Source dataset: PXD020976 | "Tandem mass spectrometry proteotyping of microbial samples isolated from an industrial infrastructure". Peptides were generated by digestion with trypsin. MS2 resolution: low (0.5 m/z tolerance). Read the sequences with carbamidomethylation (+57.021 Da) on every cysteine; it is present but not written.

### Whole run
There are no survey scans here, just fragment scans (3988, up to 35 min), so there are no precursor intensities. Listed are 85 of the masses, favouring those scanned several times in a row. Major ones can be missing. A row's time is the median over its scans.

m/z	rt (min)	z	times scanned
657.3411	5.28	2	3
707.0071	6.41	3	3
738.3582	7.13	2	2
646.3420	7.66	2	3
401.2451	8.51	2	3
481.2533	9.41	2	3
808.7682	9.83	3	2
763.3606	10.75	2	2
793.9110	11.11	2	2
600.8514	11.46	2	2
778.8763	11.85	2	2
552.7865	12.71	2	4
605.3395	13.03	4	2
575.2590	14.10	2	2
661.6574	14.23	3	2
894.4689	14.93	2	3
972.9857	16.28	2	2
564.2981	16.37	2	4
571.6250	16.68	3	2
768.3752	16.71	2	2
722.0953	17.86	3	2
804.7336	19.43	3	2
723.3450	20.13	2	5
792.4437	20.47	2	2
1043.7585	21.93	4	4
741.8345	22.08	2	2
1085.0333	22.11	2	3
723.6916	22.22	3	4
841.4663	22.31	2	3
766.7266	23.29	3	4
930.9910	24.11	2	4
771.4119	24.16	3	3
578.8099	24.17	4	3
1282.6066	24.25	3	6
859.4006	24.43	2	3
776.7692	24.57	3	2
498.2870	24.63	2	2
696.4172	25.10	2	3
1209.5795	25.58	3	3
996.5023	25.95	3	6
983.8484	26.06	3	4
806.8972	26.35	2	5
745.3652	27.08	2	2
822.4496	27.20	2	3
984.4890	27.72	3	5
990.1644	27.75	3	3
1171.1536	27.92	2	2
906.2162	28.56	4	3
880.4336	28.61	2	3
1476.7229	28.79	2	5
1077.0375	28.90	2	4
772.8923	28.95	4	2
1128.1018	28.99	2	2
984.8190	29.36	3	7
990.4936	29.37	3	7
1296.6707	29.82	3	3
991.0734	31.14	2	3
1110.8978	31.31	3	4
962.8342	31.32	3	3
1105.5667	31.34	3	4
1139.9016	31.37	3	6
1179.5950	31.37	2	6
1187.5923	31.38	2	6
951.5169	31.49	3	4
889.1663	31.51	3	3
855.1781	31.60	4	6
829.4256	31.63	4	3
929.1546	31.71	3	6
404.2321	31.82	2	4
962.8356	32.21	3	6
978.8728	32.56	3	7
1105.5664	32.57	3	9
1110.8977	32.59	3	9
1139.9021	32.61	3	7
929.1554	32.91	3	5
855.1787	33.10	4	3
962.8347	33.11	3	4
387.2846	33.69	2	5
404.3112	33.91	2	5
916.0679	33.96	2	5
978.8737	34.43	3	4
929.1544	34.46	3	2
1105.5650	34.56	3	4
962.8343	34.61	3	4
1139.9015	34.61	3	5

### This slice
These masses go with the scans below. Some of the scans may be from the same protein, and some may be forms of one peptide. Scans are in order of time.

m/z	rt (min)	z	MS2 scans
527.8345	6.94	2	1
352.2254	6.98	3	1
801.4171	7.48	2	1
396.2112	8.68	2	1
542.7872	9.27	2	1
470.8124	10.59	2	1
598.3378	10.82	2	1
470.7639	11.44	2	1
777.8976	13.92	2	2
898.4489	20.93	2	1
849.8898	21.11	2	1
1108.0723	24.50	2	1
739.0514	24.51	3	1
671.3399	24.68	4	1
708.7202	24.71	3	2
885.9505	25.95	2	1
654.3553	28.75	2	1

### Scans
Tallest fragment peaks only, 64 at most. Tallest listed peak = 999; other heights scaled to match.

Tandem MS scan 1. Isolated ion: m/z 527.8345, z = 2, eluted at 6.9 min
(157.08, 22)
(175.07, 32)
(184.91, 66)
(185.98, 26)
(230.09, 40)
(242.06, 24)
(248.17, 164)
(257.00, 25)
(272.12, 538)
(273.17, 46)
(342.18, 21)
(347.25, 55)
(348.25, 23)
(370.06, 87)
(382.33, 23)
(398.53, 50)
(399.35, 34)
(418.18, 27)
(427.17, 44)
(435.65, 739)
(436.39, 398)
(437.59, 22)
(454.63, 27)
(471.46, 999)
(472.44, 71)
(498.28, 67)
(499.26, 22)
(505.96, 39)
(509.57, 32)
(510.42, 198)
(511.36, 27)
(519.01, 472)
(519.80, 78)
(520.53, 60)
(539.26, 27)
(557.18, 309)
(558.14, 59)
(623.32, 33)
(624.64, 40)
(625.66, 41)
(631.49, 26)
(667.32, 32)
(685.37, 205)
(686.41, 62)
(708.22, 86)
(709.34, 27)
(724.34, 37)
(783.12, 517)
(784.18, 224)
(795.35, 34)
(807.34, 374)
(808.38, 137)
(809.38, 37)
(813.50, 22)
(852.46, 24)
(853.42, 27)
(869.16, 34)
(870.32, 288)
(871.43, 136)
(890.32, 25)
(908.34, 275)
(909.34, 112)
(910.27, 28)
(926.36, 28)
Candidate peptides: {"IAGQKPIVTK": "firm"}
From: Large ribosomal subunit protein uL5 (rplE, B2UEK7, Ralstonia pickettii)
What each peak is:
(157.08, 22) <a2>
(175.07, 32) <n/a>
(184.91, 66) <b2>
(185.98, 26) <n/a>
(230.09, 40) <n/a>
(242.06, 24) <b3>
(248.17, 164) <y2>
(257.00, 25) <n/a>
(272.12, 538) <n/a>
(273.17, 46) <n/a>
(342.18, 21) <a4>
(347.25, 55) <y3>
(348.25, 23) <n/a>
(370.06, 87) <b4>
(382.33, 23) <n/a>
(398.53, 50) <n/a>
(399.35, 34) <n/a>
(418.18, 27) <n/a>
(427.17, 44) <n/a>
(435.65, 739) <y8 2+>
(436.39, 398) <n/a>
(437.59, 22) <n/a>
(454.63, 27) <n/a>
(471.46, 999) <y9 2+>
(472.44, 71) <n/a>
(498.28, 67) <b5>
(499.26, 22) <b5 iso1>
(505.96, 39) <n/a>
(509.57, 32) <n/a>
(510.42, 198) <n/a>
(511.36, 27) <n/a>
(519.01, 472) <p-H2O 2+>
(519.80, 78) <n/a>
(520.53, 60) <n/a>
(539.26, 27) <y5-H2O>
(557.18, 309) <y5>
(558.14, 59) <y5 iso1>
(623.32, 33) <n/a>
(624.64, 40) <n/a>
(625.66, 41) <n/a>
(631.49, 26) <n/a>
(667.32, 32) <y6-H2O>
(685.37, 205) <y6>
(686.41, 62) <y6 iso1>
(708.22, 86) <b7>
(709.34, 27) <b7 iso1>
(724.34, 37) <n/a>
(783.12, 517) <n/a>
(784.18, 224) <n/a>
(795.35, 34) <y7-H2O>
(807.34, 374) <b8>
(808.38, 137) <b8 iso1>
(809.38, 37) <n/a>
(813.50, 22) <y7>
(852.46, 24) <y8-H2O>
(853.42, 27) <y8-NH3>
(869.16, 34) <n/a>
(870.32, 288) <y8>
(871.43, 136) <y8 iso1>
(890.32, 25) <b9-H2O>
(908.34, 275) <b9>
(909.34, 112) <b9 iso1>
(910.27, 28) <n/a>
(926.36, 28) <n/a>

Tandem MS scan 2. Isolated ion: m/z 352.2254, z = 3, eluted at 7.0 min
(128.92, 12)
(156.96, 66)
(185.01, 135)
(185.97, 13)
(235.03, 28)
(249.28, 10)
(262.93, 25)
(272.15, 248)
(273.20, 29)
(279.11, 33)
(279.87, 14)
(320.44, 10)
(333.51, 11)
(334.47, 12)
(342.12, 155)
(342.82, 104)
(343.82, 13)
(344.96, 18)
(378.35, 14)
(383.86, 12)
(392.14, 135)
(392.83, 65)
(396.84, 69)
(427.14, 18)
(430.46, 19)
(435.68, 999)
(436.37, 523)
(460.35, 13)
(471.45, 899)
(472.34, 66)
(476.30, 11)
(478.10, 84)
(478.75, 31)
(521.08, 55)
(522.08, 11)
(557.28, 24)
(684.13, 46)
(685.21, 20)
Same neutral mass as scan 1, at another charge and at about the same time. The peaks in common include scan 1's b2, y5, y8 2+ and y9 2+.
Candidate peptides: {"IAGQKPIVTK": "firm"}
From: Large ribosomal subunit protein uL5 (rplE, B2UEK7, Ralstonia pickettii)
What each peak is:
(128.92, 12) <n/a>
(156.96, 66) <a2>
(185.01, 135) <b2>
(185.97, 13) <n/a>
(235.03, 28) <n/a>
(249.28, 10) <n/a>
(262.93, 25) <n/a>
(272.15, 248) <y7 3+>
(273.20, 29) <n/a>
(279.11, 33) <y5 2+>
(279.87, 14) <n/a>
(320.44, 10) <n/a>
(333.51, 11) <n/a>
(334.47, 12) <n/a>
(342.12, 155) <a4>
(342.82, 104) <y6 2+>
(343.82, 13) <n/a>
(344.96, 18) <n/a>
(378.35, 14) <n/a>
(383.86, 12) <n/a>
(392.14, 135) <n/a>
(392.83, 65) <n/a>
(396.84, 69) <n/a>
(427.14, 18) <n/a>
(430.46, 19) <n/a>
(435.68, 999) <y8 2+>
(436.37, 523) <n/a>
(460.35, 13) <n/a>
(471.45, 899) <y9 2+>
(472.34, 66) <n/a>
(476.30, 11) <n/a>
(478.10, 84) <n/a>
(478.75, 31) <n/a>
(521.08, 55) <n/a>
(522.08, 11) <n/a>
(557.28, 24) <y5>
(684.13, 46) <n/a>
(685.21, 20) <n/a>

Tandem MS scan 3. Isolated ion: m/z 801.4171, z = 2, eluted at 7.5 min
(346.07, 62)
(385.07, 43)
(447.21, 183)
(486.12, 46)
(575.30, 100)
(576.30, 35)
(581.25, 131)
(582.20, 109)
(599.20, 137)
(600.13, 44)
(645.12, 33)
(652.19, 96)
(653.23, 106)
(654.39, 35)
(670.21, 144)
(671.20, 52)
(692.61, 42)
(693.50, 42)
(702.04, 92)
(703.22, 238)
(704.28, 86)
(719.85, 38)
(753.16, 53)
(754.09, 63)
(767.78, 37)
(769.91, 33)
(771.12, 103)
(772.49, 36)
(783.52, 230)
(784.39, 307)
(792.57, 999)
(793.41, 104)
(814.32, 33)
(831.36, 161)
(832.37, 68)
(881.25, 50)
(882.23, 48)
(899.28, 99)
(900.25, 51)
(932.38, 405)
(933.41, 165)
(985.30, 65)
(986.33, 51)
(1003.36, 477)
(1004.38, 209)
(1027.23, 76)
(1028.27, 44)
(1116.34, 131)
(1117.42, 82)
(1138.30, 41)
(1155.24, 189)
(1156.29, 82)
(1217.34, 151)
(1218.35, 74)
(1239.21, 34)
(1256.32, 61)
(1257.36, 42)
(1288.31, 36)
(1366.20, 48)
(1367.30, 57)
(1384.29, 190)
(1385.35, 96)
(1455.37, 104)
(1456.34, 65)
Candidate peptides: {"AQNATLATQQQTQAK": "firm"}
From: Porin (GJQ57_08330, A0A7X2HLG4, Ralstonia pickettii)
What each peak is:
(346.07, 62) <y3>
(385.07, 43) <b4>
(447.21, 183) <y4>
(486.12, 46) <b5>
(575.30, 100) <y5>
(576.30, 35) <y5 iso1>
(581.25, 131) <b6-H2O>
(582.20, 109) <n/a>
(599.20, 137) <b6>
(600.13, 44) <b6 iso1>
(645.12, 33) <n/a>
(652.19, 96) <b7-H2O>
(653.23, 106) <b7-NH3>
(654.39, 35) <b7-NH3 iso1>
(670.21, 144) <b7>
(671.20, 52) <b7 iso1>
(692.61, 42) <n/a>
(693.50, 42) <n/a>
(702.04, 92) <y13 2+>
(703.22, 238) <y6>
(704.28, 86) <y6 iso1>
(719.85, 38) <n/a>
(753.16, 53) <b8-H2O>
(754.09, 63) <b8-NH3>
(767.78, 37) <n/a>
(769.91, 33) <n/a>
(771.12, 103) <b8>
(772.49, 36) <n/a>
(783.52, 230) <n/a>
(784.39, 307) <n/a>
(792.57, 999) <p-H2O 2+>
(793.41, 104) <n/a>
(814.32, 33) <y7-NH3>
(831.36, 161) <y7>
(832.37, 68) <y7 iso1>
(881.25, 50) <b9-H2O>
(882.23, 48) <n/a>
(899.28, 99) <b9>
(900.25, 51) <b9 iso1>
(932.38, 405) <y8>
(933.41, 165) <y8 iso1>
(985.30, 65) <y9-H2O>
(986.33, 51) <n/a>
(1003.36, 477) <y9>
(1004.38, 209) <y9 iso1>
(1027.23, 76) <b10>
(1028.27, 44) <b10 iso1>
(1116.34, 131) <y10>
(1117.42, 82) <y10 iso1>
(1138.30, 41) <b11-NH3>
(1155.24, 189) <b11>
(1156.29, 82) <b11 iso1>
(1217.34, 151) <y11>
(1218.35, 74) <y11 iso1>
(1239.21, 34) <n/a>
(1256.32, 61) <b12>
(1257.36, 42) <b12 iso1>
(1288.31, 36) <n/a>
(1366.20, 48) <n/a>
(1367.30, 57) <n/a>
(1384.29, 190) <b13>
(1385.35, 96) <b13 iso1>
(1455.37, 104) <b14>
(1456.34, 65) <b14 iso1>

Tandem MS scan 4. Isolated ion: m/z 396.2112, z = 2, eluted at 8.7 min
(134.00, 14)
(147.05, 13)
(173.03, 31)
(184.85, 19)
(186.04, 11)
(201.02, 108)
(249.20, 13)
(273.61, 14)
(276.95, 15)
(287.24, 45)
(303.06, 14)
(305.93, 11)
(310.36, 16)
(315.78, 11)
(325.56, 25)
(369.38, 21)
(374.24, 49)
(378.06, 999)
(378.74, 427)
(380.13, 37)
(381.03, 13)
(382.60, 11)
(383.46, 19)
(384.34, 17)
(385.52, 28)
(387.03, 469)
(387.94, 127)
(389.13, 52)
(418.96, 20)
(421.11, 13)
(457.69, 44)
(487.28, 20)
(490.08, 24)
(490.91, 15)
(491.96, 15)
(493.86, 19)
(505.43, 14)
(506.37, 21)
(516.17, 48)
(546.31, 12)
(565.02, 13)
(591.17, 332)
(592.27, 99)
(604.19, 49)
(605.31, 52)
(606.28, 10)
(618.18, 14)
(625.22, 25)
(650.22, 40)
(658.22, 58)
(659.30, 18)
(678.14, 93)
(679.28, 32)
Candidate peptides: {"ISTDKID": "tentative"}
From: ABC transporter glutamine-binding protein GlnH (glnH_2, A0ABM9IJX1, Ralstonia pickettii), if the peptide is right
What each peak is:
(134.00, 14) <n/a>
(147.05, 13) <n/a>
(173.03, 31) <a2>
(184.85, 19) <n/a>
(186.04, 11) <n/a>
(201.02, 108) <b2>
(249.20, 13) <n/a>
(273.61, 14) <n/a>
(276.95, 15) <n/a>
(287.24, 45) <n/a>
(303.06, 14) <n/a>
(305.93, 11) <n/a>
(310.36, 16) <n/a>
(315.78, 11) <n/a>
(325.56, 25) <n/a>
(369.38, 21) <n/a>
(374.24, 49) <n/a>
(378.06, 999) <n/a>
(378.74, 427) <n/a>
(380.13, 37) <n/a>
(381.03, 13) <n/a>
(382.60, 11) <n/a>
(383.46, 19) <n/a>
(384.34, 17) <n/a>
(385.52, 28) <n/a>
(387.03, 469) <p-H2O 2+>
(387.94, 127) <n/a>
(389.13, 52) <n/a>
(418.96, 20) <n/a>
(421.11, 13) <n/a>
(457.69, 44) <n/a>
(487.28, 20) <n/a>
(490.08, 24) <y4>
(490.91, 15) <n/a>
(491.96, 15) <n/a>
(493.86, 19) <n/a>
(505.43, 14) <n/a>
(506.37, 21) <n/a>
(516.17, 48) <n/a>
(546.31, 12) <n/a>
(565.02, 13) <n/a>
(591.17, 332) <y5>
(592.27, 99) <y5 iso1>
(604.19, 49) <n/a>
(605.31, 52) <n/a>
(606.28, 10) <n/a>
(618.18, 14) <n/a>
(625.22, 25) <n/a>
(650.22, 40) <n/a>
(658.22, 58) <b6>
(659.30, 18) <b6 iso1>
(678.14, 93) <y6>
(679.28, 32) <y6 iso1>

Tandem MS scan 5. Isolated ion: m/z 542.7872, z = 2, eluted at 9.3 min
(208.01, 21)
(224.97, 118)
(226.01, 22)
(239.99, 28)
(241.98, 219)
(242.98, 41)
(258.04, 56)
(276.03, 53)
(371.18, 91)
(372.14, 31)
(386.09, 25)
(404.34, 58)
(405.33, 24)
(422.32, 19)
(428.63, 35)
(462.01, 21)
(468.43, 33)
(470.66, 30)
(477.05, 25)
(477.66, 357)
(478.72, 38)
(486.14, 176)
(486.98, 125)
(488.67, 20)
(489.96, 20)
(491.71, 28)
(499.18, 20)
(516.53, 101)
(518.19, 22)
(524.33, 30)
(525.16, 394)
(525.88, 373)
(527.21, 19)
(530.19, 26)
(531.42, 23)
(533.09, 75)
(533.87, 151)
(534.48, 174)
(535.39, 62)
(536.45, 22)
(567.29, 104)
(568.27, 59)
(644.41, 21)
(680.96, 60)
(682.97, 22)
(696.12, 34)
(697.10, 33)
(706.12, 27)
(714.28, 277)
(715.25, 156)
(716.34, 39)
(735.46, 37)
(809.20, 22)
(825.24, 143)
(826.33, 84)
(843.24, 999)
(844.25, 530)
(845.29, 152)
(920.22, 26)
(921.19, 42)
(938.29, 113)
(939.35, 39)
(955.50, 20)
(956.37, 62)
Candidate peptides: {"LQEFYKEK": "firm"}
From: Large ribosomal subunit protein uL5 (rplE, B2UEK7, Ralstonia pickettii)
What each peak is:
(208.01, 21) <n/a>
(224.97, 118) <b2-NH3>
(226.01, 22) <n/a>
(239.99, 28) <n/a>
(241.98, 219) <b2>
(242.98, 41) <n/a>
(258.04, 56) <y2-H2O>
(276.03, 53) <y2>
(371.18, 91) <b3>
(372.14, 31) <b3 iso1>
(386.09, 25) <y3-H2O>
(404.34, 58) <n/a>
(405.33, 24) <n/a>
(422.32, 19) <n/a>
(428.63, 35) <n/a>
(462.01, 21) <n/a>
(468.43, 33) <n/a>
(470.66, 30) <n/a>
(477.05, 25) <n/a>
(477.66, 357) <n/a>
(478.72, 38) <n/a>
(486.14, 176) <y7 2+>
(486.98, 125) <n/a>
(488.67, 20) <n/a>
(489.96, 20) <n/a>
(491.71, 28) <n/a>
(499.18, 20) <n/a>
(516.53, 101) <n/a>
(518.19, 22) <b4>
(524.33, 30) <n/a>
(525.16, 394) <n/a>
(525.88, 373) <n/a>
(527.21, 19) <n/a>
(530.19, 26) <n/a>
(531.42, 23) <n/a>
(533.09, 75) <n/a>
(533.87, 151) <p-H2O 2+>
(534.48, 174) <n/a>
(535.39, 62) <n/a>
(536.45, 22) <n/a>
(567.29, 104) <y4>
(568.27, 59) <n/a>
(644.41, 21) <n/a>
(680.96, 60) <n/a>
(682.97, 22) <n/a>
(696.12, 34) <n/a>
(697.10, 33) <n/a>
(706.12, 27) <n/a>
(714.28, 277) <y5>
(715.25, 156) <y5 iso1>
(716.34, 39) <n/a>
(735.46, 37) <n/a>
(809.20, 22) <b6>
(825.24, 143) <y6-H2O>
(826.33, 84) <y6-H2O iso1>
(843.24, 999) <y6>
(844.25, 530) <y6 iso1>
(845.29, 152) <n/a>
(920.22, 26) <b7-H2O>
(921.19, 42) <b7-NH3>
(938.29, 113) <b7>
(939.35, 39) <b7 iso1>
(955.50, 20) <n/a>
(956.37, 62) <n/a>

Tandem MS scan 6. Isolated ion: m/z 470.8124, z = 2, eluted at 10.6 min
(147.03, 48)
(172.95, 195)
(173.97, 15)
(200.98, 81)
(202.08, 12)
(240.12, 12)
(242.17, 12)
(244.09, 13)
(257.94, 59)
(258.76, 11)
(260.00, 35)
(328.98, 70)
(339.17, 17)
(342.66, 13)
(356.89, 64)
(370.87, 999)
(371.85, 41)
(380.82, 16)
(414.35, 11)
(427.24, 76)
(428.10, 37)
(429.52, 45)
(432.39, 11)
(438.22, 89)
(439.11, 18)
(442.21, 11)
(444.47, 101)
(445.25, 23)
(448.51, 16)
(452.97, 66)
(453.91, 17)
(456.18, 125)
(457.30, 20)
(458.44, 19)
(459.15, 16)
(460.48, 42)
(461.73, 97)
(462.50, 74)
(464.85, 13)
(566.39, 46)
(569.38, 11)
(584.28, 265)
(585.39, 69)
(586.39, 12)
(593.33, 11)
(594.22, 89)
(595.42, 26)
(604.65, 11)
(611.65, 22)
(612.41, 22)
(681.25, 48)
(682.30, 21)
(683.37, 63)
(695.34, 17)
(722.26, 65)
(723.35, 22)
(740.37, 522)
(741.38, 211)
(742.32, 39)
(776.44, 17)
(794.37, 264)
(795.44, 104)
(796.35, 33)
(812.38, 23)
Candidate peptides: {"SLGVKPVLK": "firm"}
From: ABC transporter glutamine-binding protein GlnH (glnH_2, A0ABM9IJX1, Ralstonia pickettii)
What each peak is:
(147.03, 48) <y1>
(172.95, 195) <a2>
(173.97, 15) <n/a>
(200.98, 81) <b2>
(202.08, 12) <n/a>
(240.12, 12) <n/a>
(242.17, 12) <n/a>
(244.09, 13) <n/a>
(257.94, 59) <b3>
(258.76, 11) <n/a>
(260.00, 35) <y2>
(328.98, 70) <n/a>
(339.17, 17) <n/a>
(342.66, 13) <n/a>
(356.89, 64) <n/a>
(370.87, 999) <y7 2+>
(371.85, 41) <n/a>
(380.82, 16) <n/a>
(414.35, 11) <n/a>
(427.24, 76) <y8 2+>
(428.10, 37) <n/a>
(429.52, 45) <n/a>
(432.39, 11) <n/a>
(438.22, 89) <y4-H2O>
(439.11, 18) <y4-H2O iso1>
(442.21, 11) <n/a>
(444.47, 101) <n/a>
(445.25, 23) <n/a>
(448.51, 16) <n/a>
(452.97, 66) <n/a>
(453.91, 17) <n/a>
(456.18, 125) <y4>
(457.30, 20) <y4 iso1>
(458.44, 19) <n/a>
(459.15, 16) <n/a>
(460.48, 42) <n/a>
(461.73, 97) <p-H2O 2+>
(462.50, 74) <n/a>
(464.85, 13) <n/a>
(566.39, 46) <n/a>
(569.38, 11) <n/a>
(584.28, 265) <y5>
(585.39, 69) <y5 iso1>
(586.39, 12) <n/a>
(593.33, 11) <n/a>
(594.22, 89) <n/a>
(595.42, 26) <n/a>
(604.65, 11) <n/a>
(611.65, 22) <n/a>
(612.41, 22) <n/a>
(681.25, 48) <b7>
(682.30, 21) <b7 iso1>
(683.37, 63) <y6>
(695.34, 17) <n/a>
(722.26, 65) <n/a>
(723.35, 22) <n/a>
(740.37, 522) <y7>
(741.38, 211) <y7 iso1>
(742.32, 39) <n/a>
(776.44, 17) <n/a>
(794.37, 264) <b8>
(795.44, 104) <b8 iso1>
(796.35, 33) <n/a>
(812.38, 23) <n/a>

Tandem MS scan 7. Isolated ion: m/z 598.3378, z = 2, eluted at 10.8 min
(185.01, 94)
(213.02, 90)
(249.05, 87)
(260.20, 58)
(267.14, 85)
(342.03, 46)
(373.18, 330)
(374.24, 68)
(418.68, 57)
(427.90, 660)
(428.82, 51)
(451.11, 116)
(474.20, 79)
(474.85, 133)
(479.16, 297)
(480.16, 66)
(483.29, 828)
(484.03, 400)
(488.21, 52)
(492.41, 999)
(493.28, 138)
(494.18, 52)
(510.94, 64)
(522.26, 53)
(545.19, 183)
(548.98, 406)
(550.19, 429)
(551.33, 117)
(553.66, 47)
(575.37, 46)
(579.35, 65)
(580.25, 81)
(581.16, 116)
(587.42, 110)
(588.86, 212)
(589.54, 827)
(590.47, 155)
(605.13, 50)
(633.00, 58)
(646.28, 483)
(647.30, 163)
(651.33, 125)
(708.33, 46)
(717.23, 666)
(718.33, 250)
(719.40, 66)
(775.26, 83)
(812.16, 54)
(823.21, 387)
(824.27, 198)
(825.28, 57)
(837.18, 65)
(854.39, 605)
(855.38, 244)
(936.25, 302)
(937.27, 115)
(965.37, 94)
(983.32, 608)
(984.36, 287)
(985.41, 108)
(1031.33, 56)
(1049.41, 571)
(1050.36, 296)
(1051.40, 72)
Candidate peptides: {"VIEHATGDLIK": "firm"}
From: Large ribosomal subunit protein uL5 (rplE, B2UEK7, Ralstonia pickettii)
What each peak is:
(185.01, 94) <a2>
(213.02, 90) <b2>
(249.05, 87) <n/a>
(260.20, 58) <y2>
(267.14, 85) <n/a>
(342.03, 46) <b3>
(373.18, 330) <y3>
(374.24, 68) <y3 iso1>
(418.68, 57) <y8-H2O 2+>
(427.90, 660) <y8 2+>
(428.82, 51) <n/a>
(451.11, 116) <a4>
(474.20, 79) <n/a>
(474.85, 133) <n/a>
(479.16, 297) <b4>
(480.16, 66) <b4 iso1>
(483.29, 828) <n/a>
(484.03, 400) <n/a>
(488.21, 52) <y4>
(492.41, 999) <y9 2+>
(493.28, 138) <n/a>
(494.18, 52) <n/a>
(510.94, 64) <n/a>
(522.26, 53) <a5>
(545.19, 183) <y5>
(548.98, 406) <y10 2+>
(550.19, 429) <b5>
(551.33, 117) <b5 iso1>
(553.66, 47) <n/a>
(575.37, 46) <n/a>
(579.35, 65) <n/a>
(580.25, 81) <n/a>
(581.16, 116) <n/a>
(587.42, 110) <n/a>
(588.86, 212) <n/a>
(589.54, 827) <p-H2O 2+>
(590.47, 155) <n/a>
(605.13, 50) <n/a>
(633.00, 58) <n/a>
(646.28, 483) <y6>
(647.30, 163) <y6 iso1>
(651.33, 125) <b6>
(708.33, 46) <b7>
(717.23, 666) <y7>
(718.33, 250) <y7 iso1>
(719.40, 66) <n/a>
(775.26, 83) <n/a>
(812.16, 54) <n/a>
(823.21, 387) <b8>
(824.27, 198) <b8 iso1>
(825.28, 57) <n/a>
(837.18, 65) <n/a>
(854.39, 605) <y8>
(855.38, 244) <y8 iso1>
(936.25, 302) <b9>
(937.27, 115) <b9 iso1>
(965.37, 94) <y9-H2O>
(983.32, 608) <y9>
(984.36, 287) <y9 iso1>
(985.41, 108) <n/a>
(1031.33, 56) <b10-H2O>
(1049.41, 571) <b10>
(1050.36, 296) <b10 iso1>
(1051.40, 72) <n/a>

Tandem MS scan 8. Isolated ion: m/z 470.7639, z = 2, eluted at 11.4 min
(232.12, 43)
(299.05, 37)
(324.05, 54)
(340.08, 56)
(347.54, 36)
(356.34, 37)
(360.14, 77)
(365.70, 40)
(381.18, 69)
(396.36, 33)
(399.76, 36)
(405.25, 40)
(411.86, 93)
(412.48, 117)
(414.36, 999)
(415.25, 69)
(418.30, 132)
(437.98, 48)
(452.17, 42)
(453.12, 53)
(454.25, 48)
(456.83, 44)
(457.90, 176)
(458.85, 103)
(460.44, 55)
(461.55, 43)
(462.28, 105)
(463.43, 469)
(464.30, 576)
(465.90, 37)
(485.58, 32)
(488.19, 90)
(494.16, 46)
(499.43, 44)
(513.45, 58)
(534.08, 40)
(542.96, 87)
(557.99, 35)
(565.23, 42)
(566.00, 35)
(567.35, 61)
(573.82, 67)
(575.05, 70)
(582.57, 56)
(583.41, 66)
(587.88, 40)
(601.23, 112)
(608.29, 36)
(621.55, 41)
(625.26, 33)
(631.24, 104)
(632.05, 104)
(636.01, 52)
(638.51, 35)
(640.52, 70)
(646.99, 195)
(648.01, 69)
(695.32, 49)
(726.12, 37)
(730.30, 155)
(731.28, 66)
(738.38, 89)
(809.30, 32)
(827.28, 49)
Candidate peptides: {"LPELQQGR": "firm"}
From: ABC transporter glutamine-binding protein GlnH (glnH_2, A0ABM9IJX1, Ralstonia pickettii)
What each peak is:
(232.12, 43) <y2>
(299.05, 37) <n/a>
(324.05, 54) <n/a>
(340.08, 56) <b3>
(347.54, 36) <n/a>
(356.34, 37) <n/a>
(360.14, 77) <y3>
(365.70, 40) <n/a>
(381.18, 69) <n/a>
(396.36, 33) <n/a>
(399.76, 36) <n/a>
(405.25, 40) <n/a>
(411.86, 93) <n/a>
(412.48, 117) <n/a>
(414.36, 999) <y7 2+>
(415.25, 69) <n/a>
(418.30, 132) <n/a>
(437.98, 48) <n/a>
(452.17, 42) <n/a>
(453.12, 53) <b4>
(454.25, 48) <n/a>
(456.83, 44) <n/a>
(457.90, 176) <n/a>
(458.85, 103) <n/a>
(460.44, 55) <n/a>
(461.55, 43) <n/a>
(462.28, 105) <n/a>
(463.43, 469) <n/a>
(464.30, 576) <n/a>
(465.90, 37) <n/a>
(485.58, 32) <n/a>
(488.19, 90) <y4>
(494.16, 46) <n/a>
(499.43, 44) <n/a>
(513.45, 58) <n/a>
(534.08, 40) <n/a>
(542.96, 87) <n/a>
(557.99, 35) <n/a>
(565.23, 42) <n/a>
(566.00, 35) <n/a>
(567.35, 61) <n/a>
(573.82, 67) <n/a>
(575.05, 70) <n/a>
(582.57, 56) <n/a>
(583.41, 66) <n/a>
(587.88, 40) <n/a>
(601.23, 112) <y5>
(608.29, 36) <n/a>
(621.55, 41) <n/a>
(625.26, 33) <n/a>
(631.24, 104) <n/a>
(632.05, 104) <n/a>
(636.01, 52) <n/a>
(638.51, 35) <n/a>
(640.52, 70) <n/a>
(646.99, 195) <n/a>
(648.01, 69) <n/a>
(695.32, 49) <n/a>
(726.12, 37) <n/a>
(730.30, 155) <y6>
(731.28, 66) <y6 iso1>
(738.38, 89) <a7>
(809.30, 32) <n/a>
(827.28, 49) <y7>

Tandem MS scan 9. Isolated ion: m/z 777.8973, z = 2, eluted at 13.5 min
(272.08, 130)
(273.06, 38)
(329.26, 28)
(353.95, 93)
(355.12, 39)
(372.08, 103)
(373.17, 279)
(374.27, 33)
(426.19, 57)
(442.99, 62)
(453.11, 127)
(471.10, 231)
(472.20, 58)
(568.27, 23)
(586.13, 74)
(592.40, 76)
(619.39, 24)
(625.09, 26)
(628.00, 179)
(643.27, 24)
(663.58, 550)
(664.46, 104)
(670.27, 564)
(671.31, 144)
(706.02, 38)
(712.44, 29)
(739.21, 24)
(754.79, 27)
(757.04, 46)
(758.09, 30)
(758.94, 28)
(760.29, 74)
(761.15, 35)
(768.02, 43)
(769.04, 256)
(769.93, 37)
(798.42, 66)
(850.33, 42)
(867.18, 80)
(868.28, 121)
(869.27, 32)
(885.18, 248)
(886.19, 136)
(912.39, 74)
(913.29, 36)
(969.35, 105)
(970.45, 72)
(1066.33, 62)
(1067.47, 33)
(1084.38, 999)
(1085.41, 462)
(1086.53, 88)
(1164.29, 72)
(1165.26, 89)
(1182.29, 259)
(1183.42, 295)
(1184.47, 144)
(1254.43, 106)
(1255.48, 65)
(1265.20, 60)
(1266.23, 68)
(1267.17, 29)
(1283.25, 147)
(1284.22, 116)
Candidate peptides: none found

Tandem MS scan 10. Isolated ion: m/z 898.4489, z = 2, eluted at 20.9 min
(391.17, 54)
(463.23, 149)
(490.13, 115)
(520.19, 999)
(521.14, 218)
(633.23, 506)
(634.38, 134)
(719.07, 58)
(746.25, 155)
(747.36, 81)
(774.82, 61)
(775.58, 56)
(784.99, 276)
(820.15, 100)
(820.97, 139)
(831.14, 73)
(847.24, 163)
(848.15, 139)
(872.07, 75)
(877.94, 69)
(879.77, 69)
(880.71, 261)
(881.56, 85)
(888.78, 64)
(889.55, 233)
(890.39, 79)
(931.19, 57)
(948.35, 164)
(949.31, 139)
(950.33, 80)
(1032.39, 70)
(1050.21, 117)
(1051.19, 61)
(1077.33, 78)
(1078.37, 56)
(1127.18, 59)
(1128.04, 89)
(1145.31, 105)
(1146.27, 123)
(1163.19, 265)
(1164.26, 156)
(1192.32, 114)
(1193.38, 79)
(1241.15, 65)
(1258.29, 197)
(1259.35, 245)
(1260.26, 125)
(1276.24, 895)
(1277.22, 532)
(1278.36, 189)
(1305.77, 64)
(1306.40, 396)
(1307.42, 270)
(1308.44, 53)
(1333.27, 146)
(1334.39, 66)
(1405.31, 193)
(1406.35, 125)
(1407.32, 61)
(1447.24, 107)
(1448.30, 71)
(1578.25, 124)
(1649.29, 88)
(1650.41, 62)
Candidate peptides: {"GVAYVNDETTLIGNMAK": "firm"}
From: ABC transporter glutamine-binding protein GlnH (glnH_2, A0ABM9IJX1, Ralstonia pickettii)
What each peak is:
(391.17, 54) <b4>
(463.23, 149) <y4>
(490.13, 115) <b5>
(520.19, 999) <y5>
(521.14, 218) <y5 iso1>
(633.23, 506) <y6>
(634.38, 134) <y6 iso1>
(719.07, 58) <b7>
(746.25, 155) <y7>
(747.36, 81) <y7 iso1>
(774.82, 61) <n/a>
(775.58, 56) <n/a>
(784.99, 276) <y14 2+>
(820.15, 100) <y15 2+ or a8>
(820.97, 139) <n/a>
(831.14, 73) <b8-NH3>
(847.24, 163) <y8>
(848.15, 139) <n/a>
(872.07, 75) <n/a>
(877.94, 69) <n/a>
(879.77, 69) <n/a>
(880.71, 261) <n/a>
(881.56, 85) <n/a>
(888.78, 64) <n/a>
(889.55, 233) <p-H2O 2+>
(890.39, 79) <n/a>
(931.19, 57) <n/a>
(948.35, 164) <y9>
(949.31, 139) <n/a>
(950.33, 80) <n/a>
(1032.39, 70) <b10-H2O>
(1050.21, 117) <b10>
(1051.19, 61) <b10 iso1>
(1077.33, 78) <y10>
(1078.37, 56) <y10 iso1>
(1127.18, 59) <n/a>
(1128.04, 89) <n/a>
(1145.31, 105) <b11-H2O>
(1146.27, 123) <b11-NH3>
(1163.19, 265) <b11>
(1164.26, 156) <b11 iso1>
(1192.32, 114) <y11>
(1193.38, 79) <y11 iso1>
(1241.15, 65) <n/a>
(1258.29, 197) <b12-H2O>
(1259.35, 245) <b12-NH3>
(1260.26, 125) <b12-NH3 iso1>
(1276.24, 895) <b12>
(1277.22, 532) <b12 iso1>
(1278.36, 189) <n/a>
(1305.77, 64) <n/a>
(1306.40, 396) <y12>
(1307.42, 270) <y12 iso1>
(1308.44, 53) <n/a>
(1333.27, 146) <b13>
(1334.39, 66) <b13 iso1>
(1405.31, 193) <y13>
(1406.35, 125) <y13 iso1>
(1407.32, 61) <n/a>
(1447.24, 107) <n/a>
(1448.30, 71) <n/a>
(1578.25, 124) <n/a>
(1649.29, 88) <n/a>
(1650.41, 62) <n/a>

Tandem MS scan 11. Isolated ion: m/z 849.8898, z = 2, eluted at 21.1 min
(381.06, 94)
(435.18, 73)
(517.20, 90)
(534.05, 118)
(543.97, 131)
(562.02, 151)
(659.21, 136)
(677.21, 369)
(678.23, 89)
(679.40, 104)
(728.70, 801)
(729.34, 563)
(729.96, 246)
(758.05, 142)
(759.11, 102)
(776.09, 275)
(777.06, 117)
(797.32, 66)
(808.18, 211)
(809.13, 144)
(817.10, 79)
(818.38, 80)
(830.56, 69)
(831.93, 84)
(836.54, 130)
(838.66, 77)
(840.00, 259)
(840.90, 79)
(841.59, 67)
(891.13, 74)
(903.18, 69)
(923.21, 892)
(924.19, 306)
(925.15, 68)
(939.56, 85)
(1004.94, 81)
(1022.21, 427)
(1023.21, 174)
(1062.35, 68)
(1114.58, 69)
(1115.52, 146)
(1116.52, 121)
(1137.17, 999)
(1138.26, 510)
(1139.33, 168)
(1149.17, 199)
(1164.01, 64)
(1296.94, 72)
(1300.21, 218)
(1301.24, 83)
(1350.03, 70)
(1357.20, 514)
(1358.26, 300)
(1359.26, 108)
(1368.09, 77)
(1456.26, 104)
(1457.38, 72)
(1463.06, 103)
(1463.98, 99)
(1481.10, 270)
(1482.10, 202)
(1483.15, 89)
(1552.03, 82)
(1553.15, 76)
Candidate peptides: {"EIVGYDVDMCDAIAK": "firm"}
From: ABC transporter glutamine-binding protein GlnH (glnH_2, A0ABM9IJX1, Ralstonia pickettii)
What each peak is:
(381.06, 94) <b4-H2O>
(435.18, 73) <n/a>
(517.20, 90) <y5>
(534.05, 118) <a5>
(543.97, 131) <b5-H2O>
(562.02, 151) <b5>
(659.21, 136) <b6-H2O or y6-H2O>
(677.21, 369) <y6 or b6>
(678.23, 89) <n/a>
(679.40, 104) <y12 2+>
(728.70, 801) <y13 2+>
(729.34, 563) <n/a>
(729.96, 246) <n/a>
(758.05, 142) <b7-H2O>
(759.11, 102) <n/a>
(776.09, 275) <b7>
(777.06, 117) <b7 iso1>
(797.32, 66) <n/a>
(808.18, 211) <y7>
(809.13, 144) <n/a>
(817.10, 79) <n/a>
(818.38, 80) <n/a>
(830.56, 69) <n/a>
(831.93, 84) <n/a>
(836.54, 130) <n/a>
(838.66, 77) <n/a>
(840.00, 259) <n/a>
(840.90, 79) <n/a>
(841.59, 67) <n/a>
(891.13, 74) <b8>
(903.18, 69) <n/a>
(923.21, 892) <y8>
(924.19, 306) <y8 iso1>
(925.15, 68) <n/a>
(939.56, 85) <n/a>
(1004.94, 81) <n/a>
(1022.21, 427) <y9>
(1023.21, 174) <y9 iso1>
(1062.35, 68) <n/a>
(1114.58, 69) <n/a>
(1115.52, 146) <n/a>
(1116.52, 121) <n/a>
(1137.17, 999) <y10>
(1138.26, 510) <y10 iso1>
(1139.33, 168) <n/a>
(1149.17, 199) <n/a>
(1164.01, 64) <n/a>
(1296.94, 72) <n/a>
(1300.21, 218) <y11>
(1301.24, 83) <y11 iso1>
(1350.03, 70) <n/a>
(1357.20, 514) <y12>
(1358.26, 300) <y12 iso1>
(1359.26, 108) <n/a>
(1368.09, 77) <b12>
(1456.26, 104) <y13>
(1457.38, 72) <y13 iso1>
(1463.06, 103) <n/a>
(1463.98, 99) <n/a>
(1481.10, 270) <n/a>
(1482.10, 202) <n/a>
(1483.15, 89) <n/a>
(1552.03, 82) <n/a>
(1553.15, 76) <n/a>

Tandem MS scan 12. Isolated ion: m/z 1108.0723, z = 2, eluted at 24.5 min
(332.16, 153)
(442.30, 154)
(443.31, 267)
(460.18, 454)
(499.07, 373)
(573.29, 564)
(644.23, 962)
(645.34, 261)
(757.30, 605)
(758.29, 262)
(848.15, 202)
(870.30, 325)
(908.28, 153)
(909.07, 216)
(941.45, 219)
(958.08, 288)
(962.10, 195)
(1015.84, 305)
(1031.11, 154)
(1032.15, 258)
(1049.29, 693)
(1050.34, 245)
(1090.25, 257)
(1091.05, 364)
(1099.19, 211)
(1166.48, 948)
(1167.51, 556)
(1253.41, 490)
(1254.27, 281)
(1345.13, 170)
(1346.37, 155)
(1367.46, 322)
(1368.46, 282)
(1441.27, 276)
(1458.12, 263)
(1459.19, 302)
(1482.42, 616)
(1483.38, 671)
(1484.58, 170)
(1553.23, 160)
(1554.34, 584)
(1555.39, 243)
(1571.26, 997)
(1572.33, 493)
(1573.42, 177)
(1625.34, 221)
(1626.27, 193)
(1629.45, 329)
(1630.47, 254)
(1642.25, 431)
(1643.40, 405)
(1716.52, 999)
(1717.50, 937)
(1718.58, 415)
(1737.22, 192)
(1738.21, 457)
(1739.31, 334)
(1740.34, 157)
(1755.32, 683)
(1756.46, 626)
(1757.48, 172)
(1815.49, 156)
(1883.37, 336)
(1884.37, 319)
Candidate peptides: {"NADVVSFDNSPQALLALQQGK": "firm"}
From: ABC transporter glutamine-binding protein GlnH (glnH_2, A0ABM9IJX1, Ralstonia pickettii)
What each peak is:
(332.16, 153) <y3>
(442.30, 154) <n/a>
(443.31, 267) <n/a>
(460.18, 454) <y4>
(499.07, 373) <b5>
(573.29, 564) <y5>
(644.23, 962) <y6>
(645.34, 261) <y6 iso1>
(757.30, 605) <y7>
(758.29, 262) <y7 iso1>
(848.15, 202) <b8>
(870.30, 325) <y8>
(908.28, 153) <y17 2+>
(909.07, 216) <n/a>
(941.45, 219) <y9>
(958.08, 288) <y18 2+>
(962.10, 195) <b9>
(1015.84, 305) <y19 2+>
(1031.11, 154) <b10-H2O>
(1032.15, 258) <b10-NH3>
(1049.29, 693) <b10>
(1050.34, 245) <b10 iso1>
(1090.25, 257) <n/a>
(1091.05, 364) <n/a>
(1099.19, 211) <p-H2O 2+>
(1166.48, 948) <y11>
(1167.51, 556) <y11 iso1>
(1253.41, 490) <y12>
(1254.27, 281) <y12 iso1>
(1345.13, 170) <n/a>
(1346.37, 155) <n/a>
(1367.46, 322) <y13>
(1368.46, 282) <y13 iso1>
(1441.27, 276) <n/a>
(1458.12, 263) <n/a>
(1459.19, 302) <n/a>
(1482.42, 616) <y14>
(1483.38, 671) <y14 iso1>
(1484.58, 170) <n/a>
(1553.23, 160) <n/a>
(1554.34, 584) <n/a>
(1555.39, 243) <n/a>
(1571.26, 997) <n/a>
(1572.33, 493) <n/a>
(1573.42, 177) <n/a>
(1625.34, 221) <n/a>
(1626.27, 193) <n/a>
(1629.45, 329) <y15>
(1630.47, 254) <y15 iso1>
(1642.25, 431) <n/a>
(1643.40, 405) <n/a>
(1716.52, 999) <y16>
(1717.50, 937) <y16 iso1>
(1718.58, 415) <n/a>
(1737.22, 192) <n/a>
(1738.21, 457) <n/a>
(1739.31, 334) <n/a>
(1740.34, 157) <n/a>
(1755.32, 683) <n/a>
(1756.46, 626) <n/a>
(1757.48, 172) <n/a>
(1815.49, 156) <n/a>
(1883.37, 336) <n/a>
(1884.37, 319) <n/a>

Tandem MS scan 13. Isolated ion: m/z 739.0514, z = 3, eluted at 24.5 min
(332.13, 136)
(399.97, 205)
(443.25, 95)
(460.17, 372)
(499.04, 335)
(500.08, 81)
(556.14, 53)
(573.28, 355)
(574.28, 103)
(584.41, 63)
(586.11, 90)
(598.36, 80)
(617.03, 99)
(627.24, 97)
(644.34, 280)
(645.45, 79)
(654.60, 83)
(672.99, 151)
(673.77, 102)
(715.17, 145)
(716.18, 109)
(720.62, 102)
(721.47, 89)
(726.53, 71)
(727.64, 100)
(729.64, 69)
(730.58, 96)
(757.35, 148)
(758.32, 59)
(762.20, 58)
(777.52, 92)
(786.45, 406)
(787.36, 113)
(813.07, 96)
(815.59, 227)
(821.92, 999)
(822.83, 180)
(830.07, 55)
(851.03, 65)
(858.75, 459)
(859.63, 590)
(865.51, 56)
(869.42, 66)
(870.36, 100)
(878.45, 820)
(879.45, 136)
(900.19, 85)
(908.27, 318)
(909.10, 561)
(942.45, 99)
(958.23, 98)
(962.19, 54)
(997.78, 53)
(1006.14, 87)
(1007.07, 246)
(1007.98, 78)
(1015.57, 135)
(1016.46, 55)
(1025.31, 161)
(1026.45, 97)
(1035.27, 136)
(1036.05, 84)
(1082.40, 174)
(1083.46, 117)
The same neutral mass as scan 12, in a different charge state and at about the same time. Recurring here: that scan's y4, y5, y6, y7, y8, y17 2+, y18 2+ and y19 2+.
Candidate peptides: {"NADVVSFDNSPQALLALQQGK": "firm"}
From: ABC transporter glutamine-binding protein GlnH (glnH_2, A0ABM9IJX1, Ralstonia pickettii)
What each peak is:
(332.13, 136) <y3>
(399.97, 205) <n/a>
(443.25, 95) <n/a>
(460.17, 372) <y4>
(499.04, 335) <b5>
(500.08, 81) <b5 iso1>
(556.14, 53) <y5-NH3>
(573.28, 355) <y5>
(574.28, 103) <y5 iso1>
(584.41, 63) <n/a>
(586.11, 90) <n/a>
(598.36, 80) <n/a>
(617.03, 99) <n/a>
(627.24, 97) <y6-NH3 or y12 2+>
(644.34, 280) <y6>
(645.45, 79) <y6 iso1>
(654.60, 83) <n/a>
(672.99, 151) <n/a>
(673.77, 102) <n/a>
(715.17, 145) <n/a>
(716.18, 109) <n/a>
(720.62, 102) <n/a>
(721.47, 89) <n/a>
(726.53, 71) <n/a>
(727.64, 100) <n/a>
(729.64, 69) <b14 2+>
(730.58, 96) <n/a>
(757.35, 148) <y7>
(758.32, 59) <y7 iso1>
(762.20, 58) <n/a>
(777.52, 92) <b15-H2O 2+>
(786.45, 406) <b15 2+>
(787.36, 113) <n/a>
(813.07, 96) <b16-H2O 2+>
(815.59, 227) <y15 2+>
(821.92, 999) <b16 2+>
(822.83, 180) <n/a>
(830.07, 55) <n/a>
(851.03, 65) <n/a>
(858.75, 459) <y16 2+>
(859.63, 590) <n/a>
(865.51, 56) <n/a>
(869.42, 66) <b17-H2O 2+>
(870.36, 100) <y8>
(878.45, 820) <b17 2+>
(879.45, 136) <n/a>
(900.19, 85) <n/a>
(908.27, 318) <y17 2+>
(909.10, 561) <n/a>
(942.45, 99) <b18 2+>
(958.23, 98) <y18 2+>
(962.19, 54) <n/a>
(997.78, 53) <n/a>
(1006.14, 87) <n/a>
(1007.07, 246) <n/a>
(1007.98, 78) <n/a>
(1015.57, 135) <y19 2+>
(1016.46, 55) <n/a>
(1025.31, 161) <n/a>
(1026.45, 97) <n/a>
(1035.27, 136) <b20 2+>
(1036.05, 84) <n/a>
(1082.40, 174) <n/a>
(1083.46, 117) <n/a>

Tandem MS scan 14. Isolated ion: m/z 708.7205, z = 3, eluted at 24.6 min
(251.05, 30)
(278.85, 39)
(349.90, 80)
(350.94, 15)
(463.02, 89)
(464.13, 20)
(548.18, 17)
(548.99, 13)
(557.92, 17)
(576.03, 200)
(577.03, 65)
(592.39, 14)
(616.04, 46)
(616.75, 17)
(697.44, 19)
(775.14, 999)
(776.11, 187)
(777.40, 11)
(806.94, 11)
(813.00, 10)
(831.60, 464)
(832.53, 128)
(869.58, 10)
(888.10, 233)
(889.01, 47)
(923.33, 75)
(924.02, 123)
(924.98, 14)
Candidate peptides: {"DYALLPQNLSTEHLALGIR": "good"}
From: ABC transporter glutamine-binding protein GlnH (glnH_2, A0ABM9IJX1, Ralstonia pickettii)
What each peak is:
(251.05, 30) <a2>
(278.85, 39) <b2>
(349.90, 80) <b3>
(350.94, 15) <b3 iso1>
(463.02, 89) <b4>
(464.13, 20) <b4 iso1>
(548.18, 17) <n/a>
(548.99, 13) <n/a>
(557.92, 17) <n/a>
(576.03, 200) <b5>
(577.03, 65) <b5 iso1>
(592.39, 14) <n/a>
(616.04, 46) <y17 3+>
(616.75, 17) <n/a>
(697.44, 19) <n/a>
(775.14, 999) <y14 2+>
(776.11, 187) <n/a>
(777.40, 11) <n/a>
(806.94, 11) <n/a>
(813.00, 10) <n/a>
(831.60, 464) <y15 2+>
(832.53, 128) <n/a>
(869.58, 10) <n/a>
(888.10, 233) <y16 2+>
(889.01, 47) <n/a>
(923.33, 75) <n/a>
(924.02, 123) <y17 2+>
(924.98, 14) <n/a>

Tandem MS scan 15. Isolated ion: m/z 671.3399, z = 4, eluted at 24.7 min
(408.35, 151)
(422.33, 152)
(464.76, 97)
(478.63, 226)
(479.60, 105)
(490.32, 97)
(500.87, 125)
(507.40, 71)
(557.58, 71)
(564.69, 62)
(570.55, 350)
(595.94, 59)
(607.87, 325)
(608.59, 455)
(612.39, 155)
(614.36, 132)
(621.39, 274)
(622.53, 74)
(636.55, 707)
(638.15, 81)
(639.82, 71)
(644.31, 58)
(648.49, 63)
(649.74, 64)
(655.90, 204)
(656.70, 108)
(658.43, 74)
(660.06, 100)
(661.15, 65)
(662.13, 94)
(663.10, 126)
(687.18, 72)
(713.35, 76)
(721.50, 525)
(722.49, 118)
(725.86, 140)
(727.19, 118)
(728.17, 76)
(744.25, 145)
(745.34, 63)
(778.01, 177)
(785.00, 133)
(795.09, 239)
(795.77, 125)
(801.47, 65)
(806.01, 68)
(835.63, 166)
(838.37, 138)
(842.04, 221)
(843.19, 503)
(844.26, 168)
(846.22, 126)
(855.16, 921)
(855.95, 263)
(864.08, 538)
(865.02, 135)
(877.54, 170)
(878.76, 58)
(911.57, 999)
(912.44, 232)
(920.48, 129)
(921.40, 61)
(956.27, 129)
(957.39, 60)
Candidate peptides: {"KGELVCGVLGTDEPFSFLKDPMSR": "firm"}
From: ABC transporter glutamine-binding protein GlnH (glnH_2, A0ABM9IJX1, Ralstonia pickettii)
What each peak is:
(408.35, 151) <n/a>
(422.33, 152) <b8 2+>
(464.76, 97) <n/a>
(478.63, 226) <n/a>
(479.60, 105) <n/a>
(490.32, 97) <y4>
(500.87, 125) <n/a>
(507.40, 71) <b10 2+>
(557.58, 71) <n/a>
(564.69, 62) <n/a>
(570.55, 350) <n/a>
(595.94, 59) <n/a>
(607.87, 325) <n/a>
(608.59, 455) <n/a>
(612.39, 155) <n/a>
(614.36, 132) <y10 2+ or y16 3+>
(621.39, 274) <n/a>
(622.53, 74) <n/a>
(636.55, 707) <n/a>
(638.15, 81) <n/a>
(639.82, 71) <n/a>
(644.31, 58) <n/a>
(648.49, 63) <n/a>
(649.74, 64) <n/a>
(655.90, 204) <n/a>
(656.70, 108) <n/a>
(658.43, 74) <n/a>
(660.06, 100) <n/a>
(661.15, 65) <n/a>
(662.13, 94) <n/a>
(663.10, 126) <n/a>
(687.18, 72) <n/a>
(713.35, 76) <n/a>
(721.50, 525) <n/a>
(722.49, 118) <n/a>
(725.86, 140) <n/a>
(727.19, 118) <n/a>
(728.17, 76) <n/a>
(744.25, 145) <b7>
(745.34, 63) <b7 iso1>
(778.01, 177) <n/a>
(785.00, 133) <y13 2+>
(795.09, 239) <n/a>
(795.77, 125) <n/a>
(801.47, 65) <n/a>
(806.01, 68) <n/a>
(835.63, 166) <y14 2+>
(838.37, 138) <n/a>
(842.04, 221) <n/a>
(843.19, 503) <b8>
(844.26, 168) <b8 iso1>
(846.22, 126) <n/a>
(855.16, 921) <n/a>
(855.95, 263) <n/a>
(864.08, 538) <y15 2+>
(865.02, 135) <n/a>
(877.54, 170) <n/a>
(878.76, 58) <n/a>
(911.57, 999) <n/a>
(912.44, 232) <n/a>
(920.48, 129) <y16 2+>
(921.40, 61) <n/a>
(956.27, 129) <n/a>
(957.39, 60) <n/a>

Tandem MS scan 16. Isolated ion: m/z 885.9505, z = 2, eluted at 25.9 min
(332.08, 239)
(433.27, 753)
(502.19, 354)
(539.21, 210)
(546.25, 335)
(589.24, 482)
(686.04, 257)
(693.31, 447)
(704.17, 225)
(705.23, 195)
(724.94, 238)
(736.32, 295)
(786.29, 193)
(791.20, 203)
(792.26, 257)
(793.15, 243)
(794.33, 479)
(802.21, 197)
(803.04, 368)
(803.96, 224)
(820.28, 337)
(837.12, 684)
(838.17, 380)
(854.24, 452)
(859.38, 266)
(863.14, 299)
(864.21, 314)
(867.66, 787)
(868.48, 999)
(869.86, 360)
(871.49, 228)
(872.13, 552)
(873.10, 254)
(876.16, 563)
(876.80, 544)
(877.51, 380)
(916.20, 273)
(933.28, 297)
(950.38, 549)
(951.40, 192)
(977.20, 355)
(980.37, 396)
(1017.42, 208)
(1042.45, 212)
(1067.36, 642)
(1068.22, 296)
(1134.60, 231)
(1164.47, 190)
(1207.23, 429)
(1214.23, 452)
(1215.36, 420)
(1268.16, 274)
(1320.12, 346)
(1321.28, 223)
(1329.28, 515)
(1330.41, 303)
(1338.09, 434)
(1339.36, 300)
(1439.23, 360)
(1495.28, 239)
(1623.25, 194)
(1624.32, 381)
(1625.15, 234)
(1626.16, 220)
Candidate peptides: {"EAQIDFSVSTFITGQK": "firm"}
From: ABC transporter glutamine-binding protein GlnH (glnH_2, A0ABM9IJX1, Ralstonia pickettii)
What each peak is:
(332.08, 239) <y3>
(433.27, 753) <y4>
(502.19, 354) <n/a>
(539.21, 210) <b5-H2O>
(546.25, 335) <y5>
(589.24, 482) <n/a>
(686.04, 257) <b6-H2O>
(693.31, 447) <y6>
(704.17, 225) <b6>
(705.23, 195) <n/a>
(724.94, 238) <n/a>
(736.32, 295) <n/a>
(786.29, 193) <n/a>
(791.20, 203) <b7>
(792.26, 257) <n/a>
(793.15, 243) <n/a>
(794.33, 479) <y7>
(802.21, 197) <n/a>
(803.04, 368) <n/a>
(803.96, 224) <n/a>
(820.28, 337) <n/a>
(837.12, 684) <n/a>
(838.17, 380) <n/a>
(854.24, 452) <n/a>
(859.38, 266) <n/a>
(863.14, 299) <n/a>
(864.21, 314) <n/a>
(867.66, 787) <n/a>
(868.48, 999) <n/a>
(869.86, 360) <n/a>
(871.49, 228) <n/a>
(872.13, 552) <n/a>
(873.10, 254) <n/a>
(876.16, 563) <n/a>
(876.80, 544) <p-H2O 2+>
(877.51, 380) <n/a>
(916.20, 273) <n/a>
(933.28, 297) <n/a>
(950.38, 549) <n/a>
(951.40, 192) <n/a>
(977.20, 355) <b9>
(980.37, 396) <y9>
(1017.42, 208) <n/a>
(1042.45, 212) <n/a>
(1067.36, 642) <y10>
(1068.22, 296) <y10 iso1>
(1134.60, 231) <n/a>
(1164.47, 190) <n/a>
(1207.23, 429) <n/a>
(1214.23, 452) <y11>
(1215.36, 420) <y11 iso1>
(1268.16, 274) <n/a>
(1320.12, 346) <n/a>
(1321.28, 223) <n/a>
(1329.28, 515) <y12>
(1330.41, 303) <y12 iso1>
(1338.09, 434) <n/a>
(1339.36, 300) <n/a>
(1439.23, 360) <n/a>
(1495.28, 239) <n/a>
(1623.25, 194) <n/a>
(1624.32, 381) <n/a>
(1625.15, 234) <n/a>
(1626.16, 220) <n/a>

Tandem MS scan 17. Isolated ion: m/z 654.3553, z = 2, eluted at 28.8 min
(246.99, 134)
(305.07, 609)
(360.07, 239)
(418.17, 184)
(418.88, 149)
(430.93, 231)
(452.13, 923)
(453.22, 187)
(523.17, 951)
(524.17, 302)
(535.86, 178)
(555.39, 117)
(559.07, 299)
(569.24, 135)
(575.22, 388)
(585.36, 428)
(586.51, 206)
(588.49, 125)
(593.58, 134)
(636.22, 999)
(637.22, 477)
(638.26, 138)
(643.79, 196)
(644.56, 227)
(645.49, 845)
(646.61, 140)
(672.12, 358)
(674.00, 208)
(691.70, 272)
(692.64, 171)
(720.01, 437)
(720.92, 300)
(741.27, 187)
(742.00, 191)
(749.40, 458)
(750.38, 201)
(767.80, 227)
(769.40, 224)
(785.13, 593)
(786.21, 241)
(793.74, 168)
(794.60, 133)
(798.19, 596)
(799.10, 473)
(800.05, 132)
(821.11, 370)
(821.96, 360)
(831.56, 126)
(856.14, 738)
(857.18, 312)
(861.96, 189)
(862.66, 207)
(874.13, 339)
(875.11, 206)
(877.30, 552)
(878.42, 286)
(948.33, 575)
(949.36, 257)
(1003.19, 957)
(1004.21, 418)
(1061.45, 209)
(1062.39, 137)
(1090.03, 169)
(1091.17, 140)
Candidate peptides: {"MDIAQLLAFSAK": "firm"}
From: PilT/PilU family type 4a pilus ATPase (pilT_1, A0A1C0XE87, Ralstonia pickettii)
What each peak is:
(246.99, 134) <b2>
(305.07, 609) <y3>
(360.07, 239) <b3>
(418.17, 184) <n/a>
(418.88, 149) <n/a>
(430.93, 231) <b4>
(452.13, 923) <y4>
(453.22, 187) <y4 iso1>
(523.17, 951) <y5>
(524.17, 302) <y5 iso1>
(535.86, 178) <n/a>
(555.39, 117) <n/a>
(559.07, 299) <b5>
(569.24, 135) <n/a>
(575.22, 388) <n/a>
(585.36, 428) <n/a>
(586.51, 206) <n/a>
(588.49, 125) <n/a>
(593.58, 134) <n/a>
(636.22, 999) <y6>
(637.22, 477) <y6 iso1>
(638.26, 138) <n/a>
(643.79, 196) <n/a>
(644.56, 227) <n/a>
(645.49, 845) <p-H2O 2+>
(646.61, 140) <n/a>
(672.12, 358) <b6>
(674.00, 208) <n/a>
(691.70, 272) <n/a>
(692.64, 171) <n/a>
(720.01, 437) <n/a>
(720.92, 300) <n/a>
(741.27, 187) <n/a>
(742.00, 191) <n/a>
(749.40, 458) <y7>
(750.38, 201) <y7 iso1>
(767.80, 227) <n/a>
(769.40, 224) <n/a>
(785.13, 593) <b7>
(786.21, 241) <b7 iso1>
(793.74, 168) <n/a>
(794.60, 133) <n/a>
(798.19, 596) <n/a>
(799.10, 473) <n/a>
(800.05, 132) <n/a>
(821.11, 370) <n/a>
(821.96, 360) <n/a>
(831.56, 126) <n/a>
(856.14, 738) <b8>
(857.18, 312) <b8 iso1>
(861.96, 189) <n/a>
(862.66, 207) <n/a>
(874.13, 339) <n/a>
(875.11, 206) <n/a>
(877.30, 552) <y8>
(878.42, 286) <y8 iso1>
(948.33, 575) <y9>
(949.36, 257) <y9 iso1>
(1003.19, 957) <b9>
(1004.21, 418) <b9 iso1>
(1061.45, 209) <y10>
(1062.39, 137) <y10 iso1>
(1090.03, 169) <n/a>
(1091.17, 140) <n/a>

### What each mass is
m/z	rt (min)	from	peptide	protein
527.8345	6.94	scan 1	IAGQKPIVTK	rplE
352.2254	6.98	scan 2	IAGQKPIVTK	rplE
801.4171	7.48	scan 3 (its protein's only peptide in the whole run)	AQNATLATQQQTQAK	Porin (A0A7X2HLG4) (rests on one peptide)
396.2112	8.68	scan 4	ISTDKID (uncertain)	ABC transporter glutamine-binding protein GlnH (A0ABM9IJX1), if the peptide is right
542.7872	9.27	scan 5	LQEFYKEK	rplE
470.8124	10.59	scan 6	SLGVKPVLK	ABC transporter glutamine-binding protein GlnH (A0ABM9IJX1)
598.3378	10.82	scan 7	VIEHATGDLIK	rplE
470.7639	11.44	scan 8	LPELQQGR	ABC transporter glutamine-binding protein GlnH (A0ABM9IJX1)
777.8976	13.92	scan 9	no label	-
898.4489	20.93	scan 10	GVAYVNDETTLIGNMAK	ABC transporter glutamine-binding protein GlnH (A0ABM9IJX1)
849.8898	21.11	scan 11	EIVGYDVDMCDAIAK	ABC transporter glutamine-binding protein GlnH (A0ABM9IJX1)
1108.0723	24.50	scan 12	NADVVSFDNSPQALLALQQGK	ABC transporter glutamine-binding protein GlnH (A0ABM9IJX1)
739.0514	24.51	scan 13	NADVVSFDNSPQALLALQQGK	ABC transporter glutamine-binding protein GlnH (A0ABM9IJX1)
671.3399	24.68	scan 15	KGELVCGVLGTDEPFSFLKDPMSR	ABC transporter glutamine-binding protein GlnH (A0ABM9IJX1)
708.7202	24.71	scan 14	DYALLPQNLSTEHLALGIR	ABC transporter glutamine-binding protein GlnH (A0ABM9IJX1)
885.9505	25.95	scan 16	EAQIDFSVSTFITGQK	ABC transporter glutamine-binding protein GlnH (A0ABM9IJX1)
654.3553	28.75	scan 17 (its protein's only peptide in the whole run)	MDIAQLLAFSAK	PilT/PilU family type 4a pilus ATPase (A0A1C0XE87) (rests on one peptide)

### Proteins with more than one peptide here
- Scans 1, 2, 5 and 7: 3 peptides of Large ribosomal subunit protein uL5 (rplE, B2UEK7, Ralstonia pickettii). These scans cover residues 5-12 and 50-70 of its 180 residues.
- Scans 6, 8, 10, 11, 12, 13, 14, 15 and 16: 8 peptides of ABC transporter glutamine-binding protein GlnH (glnH_2, A0ABM9IJX1, Ralstonia pickettii). These scans cover residues 37-84, 92-99, 114-129, 167-204 and 211-229 of its 281 residues. Scan 4 may belong here too.